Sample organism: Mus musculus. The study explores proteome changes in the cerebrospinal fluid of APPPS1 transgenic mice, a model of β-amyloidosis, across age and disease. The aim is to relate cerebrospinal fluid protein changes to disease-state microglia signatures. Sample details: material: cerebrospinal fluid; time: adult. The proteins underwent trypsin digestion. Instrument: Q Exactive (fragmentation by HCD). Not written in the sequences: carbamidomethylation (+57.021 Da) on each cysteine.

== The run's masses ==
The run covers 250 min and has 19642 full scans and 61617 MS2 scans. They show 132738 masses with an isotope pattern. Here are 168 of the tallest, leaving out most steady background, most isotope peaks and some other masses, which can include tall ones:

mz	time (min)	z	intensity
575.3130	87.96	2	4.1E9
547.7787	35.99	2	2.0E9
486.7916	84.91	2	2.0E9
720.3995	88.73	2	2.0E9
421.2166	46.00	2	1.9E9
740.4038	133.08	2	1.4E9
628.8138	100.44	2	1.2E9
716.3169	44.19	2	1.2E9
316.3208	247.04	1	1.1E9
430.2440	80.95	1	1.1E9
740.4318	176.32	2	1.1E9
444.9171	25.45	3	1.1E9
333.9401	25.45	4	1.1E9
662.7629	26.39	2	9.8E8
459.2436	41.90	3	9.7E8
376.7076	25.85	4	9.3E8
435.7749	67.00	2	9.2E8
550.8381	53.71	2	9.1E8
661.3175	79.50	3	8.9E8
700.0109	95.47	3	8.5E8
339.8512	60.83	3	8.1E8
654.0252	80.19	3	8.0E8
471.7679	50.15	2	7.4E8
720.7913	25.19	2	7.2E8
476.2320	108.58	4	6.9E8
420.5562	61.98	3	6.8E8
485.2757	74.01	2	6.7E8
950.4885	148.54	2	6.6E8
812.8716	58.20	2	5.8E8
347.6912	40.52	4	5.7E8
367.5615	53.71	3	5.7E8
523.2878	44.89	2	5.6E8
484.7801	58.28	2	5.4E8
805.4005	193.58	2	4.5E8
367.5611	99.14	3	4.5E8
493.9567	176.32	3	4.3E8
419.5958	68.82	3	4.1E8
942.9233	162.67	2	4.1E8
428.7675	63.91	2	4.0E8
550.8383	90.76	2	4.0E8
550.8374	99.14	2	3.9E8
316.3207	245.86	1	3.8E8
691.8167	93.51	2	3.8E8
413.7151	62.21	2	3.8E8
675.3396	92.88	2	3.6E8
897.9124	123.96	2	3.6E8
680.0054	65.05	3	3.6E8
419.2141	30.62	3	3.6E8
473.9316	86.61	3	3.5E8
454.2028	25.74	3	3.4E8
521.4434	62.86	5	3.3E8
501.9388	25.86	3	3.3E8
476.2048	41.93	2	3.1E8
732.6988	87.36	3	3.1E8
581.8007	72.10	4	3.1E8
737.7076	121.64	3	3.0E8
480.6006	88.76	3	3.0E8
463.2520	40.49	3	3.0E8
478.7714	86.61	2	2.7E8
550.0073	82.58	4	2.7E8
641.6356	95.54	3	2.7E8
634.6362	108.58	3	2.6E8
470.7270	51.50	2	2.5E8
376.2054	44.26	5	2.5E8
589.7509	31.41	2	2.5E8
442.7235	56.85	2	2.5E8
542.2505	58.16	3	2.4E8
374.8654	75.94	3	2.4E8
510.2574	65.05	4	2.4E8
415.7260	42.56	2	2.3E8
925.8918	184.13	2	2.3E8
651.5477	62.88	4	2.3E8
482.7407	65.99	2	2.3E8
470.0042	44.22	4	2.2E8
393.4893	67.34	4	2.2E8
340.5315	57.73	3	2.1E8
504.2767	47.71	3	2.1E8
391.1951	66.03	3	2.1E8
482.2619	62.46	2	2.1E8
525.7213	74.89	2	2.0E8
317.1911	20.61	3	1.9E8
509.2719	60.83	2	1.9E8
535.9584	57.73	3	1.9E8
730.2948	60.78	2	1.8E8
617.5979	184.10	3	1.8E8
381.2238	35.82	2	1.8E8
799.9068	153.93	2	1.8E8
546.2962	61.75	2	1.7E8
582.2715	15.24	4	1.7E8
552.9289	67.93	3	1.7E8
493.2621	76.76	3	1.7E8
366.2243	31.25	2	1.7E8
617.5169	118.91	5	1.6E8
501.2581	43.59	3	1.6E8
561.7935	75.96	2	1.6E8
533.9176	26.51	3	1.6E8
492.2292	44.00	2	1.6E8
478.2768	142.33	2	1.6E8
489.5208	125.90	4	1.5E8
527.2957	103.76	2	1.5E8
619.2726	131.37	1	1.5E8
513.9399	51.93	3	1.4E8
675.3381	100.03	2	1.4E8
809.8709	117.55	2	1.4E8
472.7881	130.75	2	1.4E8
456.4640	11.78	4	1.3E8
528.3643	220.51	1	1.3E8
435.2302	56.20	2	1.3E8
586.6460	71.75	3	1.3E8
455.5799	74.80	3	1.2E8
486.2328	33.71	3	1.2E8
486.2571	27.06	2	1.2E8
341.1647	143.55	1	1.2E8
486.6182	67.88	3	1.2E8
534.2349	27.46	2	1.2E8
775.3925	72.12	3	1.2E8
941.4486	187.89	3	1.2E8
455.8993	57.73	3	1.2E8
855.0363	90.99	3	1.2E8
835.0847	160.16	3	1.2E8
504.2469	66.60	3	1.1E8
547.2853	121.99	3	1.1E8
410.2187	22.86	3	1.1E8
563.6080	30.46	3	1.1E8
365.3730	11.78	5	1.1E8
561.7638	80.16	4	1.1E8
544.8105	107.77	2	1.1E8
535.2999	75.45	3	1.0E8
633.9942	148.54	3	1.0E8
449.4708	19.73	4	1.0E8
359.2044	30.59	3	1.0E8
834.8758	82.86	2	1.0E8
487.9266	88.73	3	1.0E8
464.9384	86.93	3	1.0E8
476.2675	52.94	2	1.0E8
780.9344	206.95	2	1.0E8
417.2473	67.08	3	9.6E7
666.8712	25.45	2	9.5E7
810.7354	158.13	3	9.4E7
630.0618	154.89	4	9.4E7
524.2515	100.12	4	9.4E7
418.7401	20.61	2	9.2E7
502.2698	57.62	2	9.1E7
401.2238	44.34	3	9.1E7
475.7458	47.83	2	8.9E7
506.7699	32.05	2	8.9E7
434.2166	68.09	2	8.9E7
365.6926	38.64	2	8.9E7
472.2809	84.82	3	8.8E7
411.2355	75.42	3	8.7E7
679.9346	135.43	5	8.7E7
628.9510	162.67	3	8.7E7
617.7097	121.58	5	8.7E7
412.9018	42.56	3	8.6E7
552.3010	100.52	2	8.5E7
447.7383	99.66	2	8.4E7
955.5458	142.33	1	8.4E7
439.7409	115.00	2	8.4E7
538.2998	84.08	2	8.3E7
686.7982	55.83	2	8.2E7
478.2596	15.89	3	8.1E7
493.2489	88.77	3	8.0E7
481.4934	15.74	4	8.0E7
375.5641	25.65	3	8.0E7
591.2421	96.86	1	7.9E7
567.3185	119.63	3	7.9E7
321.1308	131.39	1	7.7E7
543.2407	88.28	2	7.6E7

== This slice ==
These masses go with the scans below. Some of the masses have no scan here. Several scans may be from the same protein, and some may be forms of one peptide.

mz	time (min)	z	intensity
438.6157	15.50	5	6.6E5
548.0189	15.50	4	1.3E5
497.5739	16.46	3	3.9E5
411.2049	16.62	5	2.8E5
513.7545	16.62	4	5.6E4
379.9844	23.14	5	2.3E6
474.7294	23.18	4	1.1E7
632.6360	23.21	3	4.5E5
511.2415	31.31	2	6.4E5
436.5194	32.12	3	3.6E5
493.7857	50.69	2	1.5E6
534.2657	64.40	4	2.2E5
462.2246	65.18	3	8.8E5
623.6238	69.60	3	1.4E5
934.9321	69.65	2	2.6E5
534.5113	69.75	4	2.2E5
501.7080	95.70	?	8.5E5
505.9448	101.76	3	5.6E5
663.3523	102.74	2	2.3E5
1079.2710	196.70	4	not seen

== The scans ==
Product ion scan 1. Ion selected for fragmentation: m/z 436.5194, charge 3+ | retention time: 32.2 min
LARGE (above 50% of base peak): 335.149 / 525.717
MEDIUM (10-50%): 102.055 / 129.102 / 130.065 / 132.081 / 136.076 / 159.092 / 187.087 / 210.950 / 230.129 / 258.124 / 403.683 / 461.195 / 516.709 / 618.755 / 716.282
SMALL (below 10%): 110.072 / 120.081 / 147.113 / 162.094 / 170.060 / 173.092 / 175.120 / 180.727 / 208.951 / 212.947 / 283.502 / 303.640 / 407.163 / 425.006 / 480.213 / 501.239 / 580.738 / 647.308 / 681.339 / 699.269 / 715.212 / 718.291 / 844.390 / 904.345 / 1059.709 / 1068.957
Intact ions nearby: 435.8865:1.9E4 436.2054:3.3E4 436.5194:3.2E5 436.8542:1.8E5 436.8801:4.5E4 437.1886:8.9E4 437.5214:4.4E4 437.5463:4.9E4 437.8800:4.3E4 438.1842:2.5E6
Explained peaks:
y8^2	525.72
y2	335.15
a2	230.13
y6^2	403.68
y9^2	618.76
y7^2	461.20
imm(W)	159.09
b2	258.12
y8-18^2	516.71
imm(E)	102.06
y1	175.12
y5-17	718.29
y4^2	303.64
Suggested sequence: AWEDAERDCR (99%)
Source protein: Neurocan core protein (Ncan, P55066)

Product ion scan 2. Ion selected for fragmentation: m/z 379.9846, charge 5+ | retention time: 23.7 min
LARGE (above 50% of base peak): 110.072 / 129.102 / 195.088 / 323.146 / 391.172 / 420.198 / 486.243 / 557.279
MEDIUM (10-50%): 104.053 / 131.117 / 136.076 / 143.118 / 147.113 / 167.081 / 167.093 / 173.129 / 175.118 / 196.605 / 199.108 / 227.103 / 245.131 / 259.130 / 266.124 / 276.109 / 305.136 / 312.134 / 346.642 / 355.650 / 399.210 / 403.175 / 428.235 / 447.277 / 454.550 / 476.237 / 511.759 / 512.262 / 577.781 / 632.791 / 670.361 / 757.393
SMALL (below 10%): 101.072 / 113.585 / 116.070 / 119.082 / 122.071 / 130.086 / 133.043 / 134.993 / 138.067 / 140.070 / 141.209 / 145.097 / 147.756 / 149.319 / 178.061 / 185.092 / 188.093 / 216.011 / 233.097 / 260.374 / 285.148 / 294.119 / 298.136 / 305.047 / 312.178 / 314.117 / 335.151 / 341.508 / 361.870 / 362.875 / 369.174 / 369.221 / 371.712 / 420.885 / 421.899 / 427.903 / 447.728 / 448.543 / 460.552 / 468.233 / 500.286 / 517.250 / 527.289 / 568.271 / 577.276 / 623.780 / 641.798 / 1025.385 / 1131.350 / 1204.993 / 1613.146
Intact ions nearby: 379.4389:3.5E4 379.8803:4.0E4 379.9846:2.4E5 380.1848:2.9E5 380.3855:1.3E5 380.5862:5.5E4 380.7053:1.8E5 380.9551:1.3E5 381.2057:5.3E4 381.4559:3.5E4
Explained peaks:
imm(H)	110.07
b3	323.15
b4	420.20
b2	195.09
y5	557.28
y4	486.24
y7	757.39
y1	175.12
internal PE-28	199.11
y6	670.36
internal PE	227.10
b4-17	403.18
y12-18^2	632.79
b3-18	305.14
y3	399.21
imm(M)	104.05
b5^2	259.13
y10^2+i	512.26
internal HQ	266.12
y10^2	511.76
y9^2	476.24
y11^2+i	577.78
a2	167.09
y13^3	460.55
b5	517.25
y8^2	447.73
y12^2	641.80
y11^2	577.28
y10^3	341.51
imm(Q)	101.07
y11-18^2	568.27
y2	312.18
y4-18	468.23
Suggested sequence: GHQPPPEMAGHSLASSHR (99%)
Source protein: Calsyntenin-3 (Clstn3, Q99JH7)

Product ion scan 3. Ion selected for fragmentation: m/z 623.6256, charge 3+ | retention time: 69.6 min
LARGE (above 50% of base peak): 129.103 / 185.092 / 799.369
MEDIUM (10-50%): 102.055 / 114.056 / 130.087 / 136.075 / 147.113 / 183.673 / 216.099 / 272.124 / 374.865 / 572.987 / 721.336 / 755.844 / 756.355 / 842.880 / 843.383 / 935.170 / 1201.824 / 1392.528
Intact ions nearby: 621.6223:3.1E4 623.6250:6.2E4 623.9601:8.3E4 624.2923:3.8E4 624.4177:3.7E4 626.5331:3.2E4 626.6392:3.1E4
Explained peaks:
b2	185.09
y1-18	129.10
y15^2	799.37
y1	147.11
y16^2+i	843.38
y7	721.34
b3	272.12
y14^2	755.84
y16^2	842.88
imm(E)	102.06
y1-17	130.09
b1	114.06
internal SQ	216.10
Suggested sequence: (+42.01)-AASSSQVSEMKGVEDSSK (90%)
Source protein: Proline-rich transmembrane protein 2 (Prrt2, E9PUL5)

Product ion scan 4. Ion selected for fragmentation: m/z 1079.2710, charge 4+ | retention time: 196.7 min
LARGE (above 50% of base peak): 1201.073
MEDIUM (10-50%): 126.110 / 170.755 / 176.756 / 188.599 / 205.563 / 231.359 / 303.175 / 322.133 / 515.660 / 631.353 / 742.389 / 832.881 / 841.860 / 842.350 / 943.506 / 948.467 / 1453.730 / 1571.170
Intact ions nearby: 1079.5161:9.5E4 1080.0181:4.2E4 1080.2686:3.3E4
Explained peaks:
y21^2	1201.07
y16^2	943.51
b15-18^2	841.86
y8	948.47
y5	631.35
y2	303.18
b15-17^2	842.35
Suggested sequence: MSDEIVHNLDGCEISLVGDDLDPERESLLLDMASLQQR selected as M+1 (55%); else something unlisted (45%)
Source protein: Calsyntenin-3 (Clstn3, Q99JH7), if the peptide is right

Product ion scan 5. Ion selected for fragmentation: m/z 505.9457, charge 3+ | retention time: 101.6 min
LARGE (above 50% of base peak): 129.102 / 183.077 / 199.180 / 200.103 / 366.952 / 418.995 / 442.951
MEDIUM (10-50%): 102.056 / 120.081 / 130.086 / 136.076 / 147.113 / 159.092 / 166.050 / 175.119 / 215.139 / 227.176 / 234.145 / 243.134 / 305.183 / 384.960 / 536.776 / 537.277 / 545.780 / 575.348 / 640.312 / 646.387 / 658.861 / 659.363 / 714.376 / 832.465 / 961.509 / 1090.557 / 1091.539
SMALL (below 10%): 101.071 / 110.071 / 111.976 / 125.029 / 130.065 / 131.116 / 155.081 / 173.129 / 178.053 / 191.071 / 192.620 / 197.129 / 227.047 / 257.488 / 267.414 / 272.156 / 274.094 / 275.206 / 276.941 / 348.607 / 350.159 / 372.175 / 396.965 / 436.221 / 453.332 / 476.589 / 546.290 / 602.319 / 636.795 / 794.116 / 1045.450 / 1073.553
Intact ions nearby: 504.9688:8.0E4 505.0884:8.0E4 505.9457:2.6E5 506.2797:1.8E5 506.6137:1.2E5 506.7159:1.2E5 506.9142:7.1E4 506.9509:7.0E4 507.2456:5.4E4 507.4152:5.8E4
Explained peaks:
b2	200.10
y1-18	129.10
b2-17	183.08
imm(W)	159.09
y1	147.11
y9	1090.56
y6	646.39
y5	575.35
y7	832.47
y11^2+i	659.36
y11^2	658.86
y8	961.51
y1-17	130.09
imm(E)	102.06
y9-18^2	536.78
y12-17^2	714.38
y9^2	545.78
y10^2	602.32
imm(Q)	101.07
y2	275.21
internal IEE	372.18
Suggested sequence: AQLIEEWANSVKK (99%)
Source protein: Neuroserpin (Serpini1, O35684)

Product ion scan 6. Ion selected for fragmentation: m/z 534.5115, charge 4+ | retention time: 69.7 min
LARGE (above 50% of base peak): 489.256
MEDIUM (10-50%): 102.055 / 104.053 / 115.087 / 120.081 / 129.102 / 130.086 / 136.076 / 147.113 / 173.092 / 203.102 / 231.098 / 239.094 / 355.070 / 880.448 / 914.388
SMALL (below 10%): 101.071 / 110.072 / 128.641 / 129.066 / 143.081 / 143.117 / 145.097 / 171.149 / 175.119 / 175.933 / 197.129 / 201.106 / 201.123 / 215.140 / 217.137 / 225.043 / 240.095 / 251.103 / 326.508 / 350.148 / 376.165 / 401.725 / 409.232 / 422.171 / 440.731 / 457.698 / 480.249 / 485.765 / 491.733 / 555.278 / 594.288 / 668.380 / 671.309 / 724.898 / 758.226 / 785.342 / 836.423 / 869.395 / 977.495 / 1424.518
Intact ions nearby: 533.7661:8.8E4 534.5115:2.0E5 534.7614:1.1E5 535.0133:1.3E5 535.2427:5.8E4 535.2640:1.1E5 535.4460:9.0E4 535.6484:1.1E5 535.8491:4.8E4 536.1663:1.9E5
Explained peaks:
y9^2	489.26
y1-18	129.10
imm(M)	104.05
b8	914.39
y8	880.45
y1	147.11
y1-17	130.09
imm(E)	102.06
a2	115.09
y9	977.50
y9-18^2	480.25
b2	143.08
y8^2	440.73
imm(H)	110.07
y4-17^2	201.11
b7	785.34
b3-17	240.10
b6	671.31
b8^2	457.70
y6	668.38
y9^3	326.51
internal PDH	350.15
Suggested sequence: AANREENEIMPPDHLN(+0.98)GVK (80%); else something unlisted (20%)
Source protein: 45 kDa calcium-binding protein (Sdf4, Q61112), if the peptide is right

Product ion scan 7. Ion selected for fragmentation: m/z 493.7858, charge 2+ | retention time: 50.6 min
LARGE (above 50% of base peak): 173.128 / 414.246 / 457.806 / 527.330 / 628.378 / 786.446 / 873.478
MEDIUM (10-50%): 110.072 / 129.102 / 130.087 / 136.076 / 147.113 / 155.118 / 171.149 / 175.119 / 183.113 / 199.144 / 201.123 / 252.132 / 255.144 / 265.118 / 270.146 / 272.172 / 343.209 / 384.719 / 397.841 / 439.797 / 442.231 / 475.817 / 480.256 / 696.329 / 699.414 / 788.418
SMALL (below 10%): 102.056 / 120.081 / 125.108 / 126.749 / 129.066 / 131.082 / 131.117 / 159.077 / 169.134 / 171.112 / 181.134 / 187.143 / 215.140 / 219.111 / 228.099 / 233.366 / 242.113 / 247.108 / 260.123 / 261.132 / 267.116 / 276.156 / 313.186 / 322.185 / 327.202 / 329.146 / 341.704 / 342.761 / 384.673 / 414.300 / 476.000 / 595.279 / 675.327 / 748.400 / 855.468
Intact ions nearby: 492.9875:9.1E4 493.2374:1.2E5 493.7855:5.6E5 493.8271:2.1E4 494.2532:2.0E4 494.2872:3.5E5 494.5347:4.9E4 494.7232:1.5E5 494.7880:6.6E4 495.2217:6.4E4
Explained peaks:
y4	414.25
y8	786.45
y6	628.38
a2	173.13
y5	527.33
y9	873.48
b2	201.12
y3	343.21
y7	699.41
b3-18	270.15
y8-18^2	384.72
y1	175.12
y2-17	255.14
y2	272.17
b2-18	183.11
b5-18	442.23
internal SA	159.08
internal SAT-18	242.11
internal SA-28	131.08
internal SAT	260.12
y9-18	855.47
internal TI-28	187.14
internal TI	215.14
Suggested sequence: LSSATIAAPR (99%)
Source protein: Neurocan core protein (Ncan, P55066)

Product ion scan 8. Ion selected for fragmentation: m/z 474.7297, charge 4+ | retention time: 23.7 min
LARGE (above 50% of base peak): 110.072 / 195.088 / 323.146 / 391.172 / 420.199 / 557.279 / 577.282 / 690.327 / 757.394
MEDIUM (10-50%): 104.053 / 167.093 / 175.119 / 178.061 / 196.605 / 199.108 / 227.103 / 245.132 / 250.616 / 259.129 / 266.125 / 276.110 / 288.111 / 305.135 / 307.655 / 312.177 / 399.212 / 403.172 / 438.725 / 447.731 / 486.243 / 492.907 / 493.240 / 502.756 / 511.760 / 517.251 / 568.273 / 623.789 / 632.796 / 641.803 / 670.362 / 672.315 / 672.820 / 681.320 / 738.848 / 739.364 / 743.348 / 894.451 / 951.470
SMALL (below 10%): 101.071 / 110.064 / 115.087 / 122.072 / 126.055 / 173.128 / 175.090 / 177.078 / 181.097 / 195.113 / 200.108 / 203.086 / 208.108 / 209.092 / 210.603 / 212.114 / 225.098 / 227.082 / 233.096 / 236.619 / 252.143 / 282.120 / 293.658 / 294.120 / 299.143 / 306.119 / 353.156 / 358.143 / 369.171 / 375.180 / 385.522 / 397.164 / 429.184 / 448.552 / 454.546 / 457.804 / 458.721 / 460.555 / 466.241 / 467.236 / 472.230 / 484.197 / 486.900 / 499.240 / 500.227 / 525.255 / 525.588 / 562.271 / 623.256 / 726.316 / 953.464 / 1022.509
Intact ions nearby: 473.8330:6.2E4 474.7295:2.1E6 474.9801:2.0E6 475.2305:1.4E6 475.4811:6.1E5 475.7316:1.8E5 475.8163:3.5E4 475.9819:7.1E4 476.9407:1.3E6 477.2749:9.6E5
Same neutral mass as scan 2, at another charge and at about the same time. The peaks in common include scan 2's y5, y6, y7, y8^2, y10^2, y11^2, y12^2 and y13^3.
Explained peaks:
b4	420.20
b3	323.15
b2	195.09
y7	757.39
y11^2	577.28
imm(H)	110.07
y13^2	690.33
y5	557.28
y10^2	511.76
b5^2	259.13
b5	517.25
y1	175.12
y4	486.24
internal PE	227.10
imm(M)	104.05
y6	670.36
y12-18^2	632.80
y12^2	641.80
a2	167.09
b6^2	307.66
b4-17	403.17
y8^2	447.73
b3-18	305.14
internal HQ	266.13
y9	951.47
y14^2	738.85
y10-18^2	502.76
y14^3+i	493.24
b7	743.35
y3	399.21
y8	894.45
y14^3	492.91
y11-18^2	568.27
b5-17^2	250.62
y8-18^2	438.73
y13-18^2	681.32
y2	312.18
internal PE-28	199.11
b3-17	306.12
y10	1022.51
b5-17	500.23
y9-18^2	467.24
internal PE-18	209.09
y13^3	460.56
internal MA-28	175.09
imm(Q)	101.07
internal MAGH	397.16
internal PP	195.11
b4^2	210.60
internal GHS	282.12
internal HS	225.10
y3^2	200.11
internal PEM	358.14
internal AGHS	353.16
b6-17^2	299.14
b7-17	726.32
internal PEMAGH	623.26
b2-18	177.08
y15^3	525.26
b8-17^2	429.18
b5-18	499.24
internal MA	203.09
Suggested sequence: GHQPPPEMAGHSLASSHR (99%)
Source protein: Calsyntenin-3 (Clstn3, Q99JH7)

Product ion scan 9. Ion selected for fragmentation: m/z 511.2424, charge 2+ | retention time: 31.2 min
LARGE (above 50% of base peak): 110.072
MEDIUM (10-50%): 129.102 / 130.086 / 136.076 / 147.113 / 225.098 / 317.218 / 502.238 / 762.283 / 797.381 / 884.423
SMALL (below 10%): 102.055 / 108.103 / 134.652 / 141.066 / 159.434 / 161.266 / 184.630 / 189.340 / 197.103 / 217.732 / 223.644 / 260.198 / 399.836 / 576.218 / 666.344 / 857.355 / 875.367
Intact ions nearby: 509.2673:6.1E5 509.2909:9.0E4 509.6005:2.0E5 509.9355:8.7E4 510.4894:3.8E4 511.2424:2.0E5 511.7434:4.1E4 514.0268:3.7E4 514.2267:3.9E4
Explained peaks:
imm(H)	110.07
y1	147.11
y1-18	129.10
precursor-18^2	502.24
y8	884.42
b2	225.10
y1-17	130.09
imm(Y)	136.08
y3	317.22
y7	797.38
b7	762.28
a2	197.10
y6	666.34
b5	576.22
b8-18	857.36
imm(E)	102.06
b8	875.37
y2	260.20
Suggested sequence: HSMGYEGLK (99%)
Source protein: Neuroserpin (Serpini1, O35684)

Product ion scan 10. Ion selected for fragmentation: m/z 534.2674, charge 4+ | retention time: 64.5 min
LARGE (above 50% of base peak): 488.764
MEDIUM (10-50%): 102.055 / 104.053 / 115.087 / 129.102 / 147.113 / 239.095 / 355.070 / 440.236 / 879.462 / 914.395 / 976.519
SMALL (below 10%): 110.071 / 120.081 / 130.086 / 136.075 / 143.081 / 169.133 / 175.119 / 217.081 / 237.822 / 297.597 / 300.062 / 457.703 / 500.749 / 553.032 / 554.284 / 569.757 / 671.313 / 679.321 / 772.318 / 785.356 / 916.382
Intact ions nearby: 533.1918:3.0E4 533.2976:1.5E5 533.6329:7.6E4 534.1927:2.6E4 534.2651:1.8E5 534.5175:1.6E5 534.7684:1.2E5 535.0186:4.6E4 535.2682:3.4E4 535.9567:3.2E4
Explained peaks:
y9^2	488.76
imm(M)	104.05
b8	914.40
y8	879.46
a2	115.09
y9	976.52
y1-18	129.10
imm(E)	102.06
y8^2	440.24
y1	147.11
y1-17	130.09
b7	785.36
b2	143.08
b6	671.31
imm(H)	110.07
b8^2	457.70
y10^2	554.28
Suggested sequence: AANREENEIMPPDHLNGVK (90%)
Source protein: 45 kDa calcium-binding protein (Sdf4, Q61112)

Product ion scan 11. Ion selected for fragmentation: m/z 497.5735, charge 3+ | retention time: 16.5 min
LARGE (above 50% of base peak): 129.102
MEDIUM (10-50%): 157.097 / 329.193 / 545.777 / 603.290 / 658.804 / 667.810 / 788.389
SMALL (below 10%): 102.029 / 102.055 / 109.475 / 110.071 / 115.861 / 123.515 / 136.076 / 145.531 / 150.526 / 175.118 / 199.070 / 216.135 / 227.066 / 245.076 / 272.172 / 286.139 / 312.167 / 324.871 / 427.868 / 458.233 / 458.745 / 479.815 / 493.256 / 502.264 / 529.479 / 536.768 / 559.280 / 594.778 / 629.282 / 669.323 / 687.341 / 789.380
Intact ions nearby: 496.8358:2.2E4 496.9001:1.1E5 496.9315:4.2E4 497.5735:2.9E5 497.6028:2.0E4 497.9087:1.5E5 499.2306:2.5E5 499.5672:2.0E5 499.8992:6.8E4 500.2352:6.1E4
Explained peaks:
a2	129.10
b2	157.10
y12^2	667.81
y7	788.39
y3	329.19
y11^2	603.29
b13^2	658.80
y10^2	545.78
y5	559.28
imm(E)	102.06
y6	687.34
y9^2	502.26
internal SK	216.14
y8^2	458.75
y10-18^2	536.77
y9-18^2	493.26
y3-17	312.17
y4	458.23
y2	272.17
y11-17^2	594.78
internal ED-18	227.07
internal ED	245.08
y1	175.12
b3	286.14
y6-18	669.32
Suggested sequence: GVEDSSKTQTEGPR (99%)
Source protein: Proline-rich transmembrane protein 2 (Prrt2, E9PUL5)

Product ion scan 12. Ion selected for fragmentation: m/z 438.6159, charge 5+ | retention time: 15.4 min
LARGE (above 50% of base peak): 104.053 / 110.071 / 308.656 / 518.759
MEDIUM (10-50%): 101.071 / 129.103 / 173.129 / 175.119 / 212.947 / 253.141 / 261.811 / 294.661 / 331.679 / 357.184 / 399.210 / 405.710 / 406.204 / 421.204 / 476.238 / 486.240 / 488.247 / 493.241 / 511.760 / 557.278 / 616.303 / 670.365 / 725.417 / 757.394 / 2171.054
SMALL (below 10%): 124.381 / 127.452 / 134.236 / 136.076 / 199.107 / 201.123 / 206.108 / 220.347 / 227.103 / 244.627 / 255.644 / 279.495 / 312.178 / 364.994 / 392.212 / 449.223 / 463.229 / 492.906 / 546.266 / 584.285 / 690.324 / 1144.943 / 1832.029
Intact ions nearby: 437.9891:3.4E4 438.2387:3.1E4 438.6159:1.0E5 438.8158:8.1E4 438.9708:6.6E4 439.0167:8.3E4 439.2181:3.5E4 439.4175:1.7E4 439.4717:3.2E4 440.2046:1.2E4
Relative to scan 8, this peptide measures about 293.15 Da heavier. Shared peaks include scan 8's y3, y4, y5, y6, y7, y10^2, y13^2 and y14^3. Shifted by that mass, divided by the ion's charge: that scan's b2 to 488.25 (b4 here), b3 to 616.30 (b5 here), b4^2 to 357.18 (b6^2 here), b5^2 to 405.71 (b7^2 here).
Explained peaks:
imm(H)	110.07
b5^2	308.66
b9^2	518.76
imm(M)	104.05
b7^2	405.71
y10^2	511.76
b5	616.30
b4	488.25
b6^2	357.18
y7	757.39
y5	557.28
imm(Q)	101.07
y4	486.24
y14^3+i	493.24
y7^3	253.14
y9^2	476.24
y6	670.37
y3	399.21
internal SL-28	173.13
y1	175.12
y13^2	690.32
y14^3	492.91
internal PE	227.10
b10^2	584.29
internal PE-28	199.11
internal SL	201.12
b5^3	206.11
b4^2	244.63
y2	312.18
Suggested sequence: HRGHQPPPEMAGHSLASSHR (99%)
Source protein: Calsyntenin-3 (Clstn3, Q99JH7)

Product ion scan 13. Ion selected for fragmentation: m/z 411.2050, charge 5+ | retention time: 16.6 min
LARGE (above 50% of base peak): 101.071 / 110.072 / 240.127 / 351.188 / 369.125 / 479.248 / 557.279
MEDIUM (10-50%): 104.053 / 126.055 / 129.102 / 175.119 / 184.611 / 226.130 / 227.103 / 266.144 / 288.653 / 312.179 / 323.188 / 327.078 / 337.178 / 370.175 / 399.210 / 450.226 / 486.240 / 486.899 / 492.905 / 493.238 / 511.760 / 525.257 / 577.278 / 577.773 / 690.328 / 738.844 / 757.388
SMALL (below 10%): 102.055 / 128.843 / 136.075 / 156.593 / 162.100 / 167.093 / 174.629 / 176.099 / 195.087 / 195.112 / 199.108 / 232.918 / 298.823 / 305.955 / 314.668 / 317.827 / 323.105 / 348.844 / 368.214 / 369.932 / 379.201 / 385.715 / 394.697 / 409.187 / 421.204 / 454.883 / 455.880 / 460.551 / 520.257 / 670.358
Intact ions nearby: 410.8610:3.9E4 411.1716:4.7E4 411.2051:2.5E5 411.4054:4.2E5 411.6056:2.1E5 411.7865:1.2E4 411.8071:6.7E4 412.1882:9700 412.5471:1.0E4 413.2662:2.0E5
Compared with scan 12, the neutral mass is about 137.05 Da lighter. Recurring here: scan 12's y3, y4, y5, y6, y7, y10^2, y13^2 and y14^3. Shifted by that mass, divided by the ion's charge: scan 12's b4 to 351.19 (b3 here), b4^2 to 176.10 (b3^2 here), b5 to 479.25 (b4 here), b5^2 to 240.13 (b4^2 here), b6^2 to 288.65 (b5^2 here).
Explained peaks:
b4	479.25
imm(H)	110.07
b3	351.19
b4^2	240.13
imm(Q)	101.07
y5	557.28
b5^2	288.65
y14^3+i	493.24
y14^3	492.91
y1	175.12
y7	757.39
a3	323.19
y4	486.24
imm(M)	104.05
y15^3	525.26
b8^2	450.23
y2	312.18
y3	399.21
y13^2	690.33
y10^2	511.76
b6^2	337.18
y11^2	577.28
y14^2	738.84
internal PE	227.10
y6	670.36
y2^2	156.59
y7^2	379.20
y8^3	298.82
imm(E)	102.06
y13^3	460.55
internal PE-28	199.11
internal GH	195.09
y9^3	317.83
b3^2	176.10
b3-18^2	167.09
internal PP	195.11
Suggested sequence: RGHQPPPEMAGHSLASSHR (99%)
Source protein: Calsyntenin-3 (Clstn3, Q99JH7)

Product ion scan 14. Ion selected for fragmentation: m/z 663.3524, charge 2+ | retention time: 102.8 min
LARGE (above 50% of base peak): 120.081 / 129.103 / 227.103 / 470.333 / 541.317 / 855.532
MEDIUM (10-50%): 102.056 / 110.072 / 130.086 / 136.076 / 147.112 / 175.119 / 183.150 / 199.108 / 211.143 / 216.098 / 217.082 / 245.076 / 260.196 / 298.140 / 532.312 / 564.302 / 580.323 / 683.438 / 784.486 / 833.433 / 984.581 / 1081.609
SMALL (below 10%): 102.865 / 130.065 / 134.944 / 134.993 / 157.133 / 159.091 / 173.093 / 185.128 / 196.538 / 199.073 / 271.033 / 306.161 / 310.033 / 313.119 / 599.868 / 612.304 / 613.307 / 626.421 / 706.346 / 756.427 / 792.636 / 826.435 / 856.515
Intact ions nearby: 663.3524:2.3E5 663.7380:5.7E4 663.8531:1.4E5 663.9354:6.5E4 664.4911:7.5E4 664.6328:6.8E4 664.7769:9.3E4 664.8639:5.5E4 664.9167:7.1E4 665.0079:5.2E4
Explained peaks:
y11^2	541.32
internal EP	227.10
y4	470.33
y9	855.53
y1-18	129.10
y11-18^2	532.31
y1	147.11
y8	784.49
y7	683.44
internal PEA	298.14
y1-17	130.09
internal EP-28	199.11
a2	217.08
imm(E)	102.06
y11	1081.61
internal PI-28	183.15
b2	245.08
y10	984.58
y2	260.20
internal TGG	216.10
internal PI	211.14
y6	626.42
internal AT	173.09
Suggested sequence: DEPEATGGVPILK (99%)
Source protein: Neural cell adhesion molecule 1 (Ncam1, P13595)

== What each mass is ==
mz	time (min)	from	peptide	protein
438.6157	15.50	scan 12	HRGHQPPPEMAGHSLASSHR	Clstn3
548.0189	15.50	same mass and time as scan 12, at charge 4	HRGHQPPPEMAGHSLASSHR	Clstn3
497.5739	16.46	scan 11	GVEDSSKTQTEGPR	Prrt2
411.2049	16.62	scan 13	RGHQPPPEMAGHSLASSHR	Clstn3
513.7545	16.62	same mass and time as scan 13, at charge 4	RGHQPPPEMAGHSLASSHR	Clstn3
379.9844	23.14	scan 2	GHQPPPEMAGHSLASSHR	Clstn3
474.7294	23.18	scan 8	GHQPPPEMAGHSLASSHR	Clstn3
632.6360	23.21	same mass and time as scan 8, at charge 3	GHQPPPEMAGHSLASSHR	Clstn3
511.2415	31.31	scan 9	HSMGYEGLK	Serpini1
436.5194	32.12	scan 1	AWEDAERDCR	Ncan
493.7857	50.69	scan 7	LSSATIAAPR	Ncan
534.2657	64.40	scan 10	AANREENEIMPPDHLNGVK	Sdf4
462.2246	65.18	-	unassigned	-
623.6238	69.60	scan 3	(+42.01)-AASSSQVSEMKGVEDSSK	Prrt2
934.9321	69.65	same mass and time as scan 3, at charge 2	(+42.01)-AASSSQVSEMKGVEDSSK	Prrt2
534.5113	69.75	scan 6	AANREENEIMPPDHLN(+0.98)GVK (uncertain)	Sdf4, if the peptide is right
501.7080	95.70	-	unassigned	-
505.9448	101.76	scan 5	AQLIEEWANSVKK	Serpini1
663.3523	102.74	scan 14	DEPEATGGVPILK	Ncam1
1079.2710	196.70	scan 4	MSDEIVHNLDGCEISLVGDDLDPERESLLLDMASLQQR selected as M+1 (uncertain)	Clstn3, if the peptide is right

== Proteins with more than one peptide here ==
- Scans 1 and 7: 2 peptides of Neurocan core protein (Ncan, P55066). These scans cover residues 183-192 and 1060-1069 of its 1268 residues.
- Scans 2, 8, 12 and 13: 3 peptides of Calsyntenin-3 (Clstn3, Q99JH7). These scans cover residues 821-840 of its 956 residues. Scan 4 may belong here too.
- Scans 3 and 11: 2 peptides of Proline-rich transmembrane protein 2 (Prrt2, E9PUL5). These scans cover residues 2-26 of its 346 residues.
- Scans 5 and 9: 2 peptides of Neuroserpin (Serpini1, O35684). These scans cover residues 74-82 and 273-285 of its 410 residues.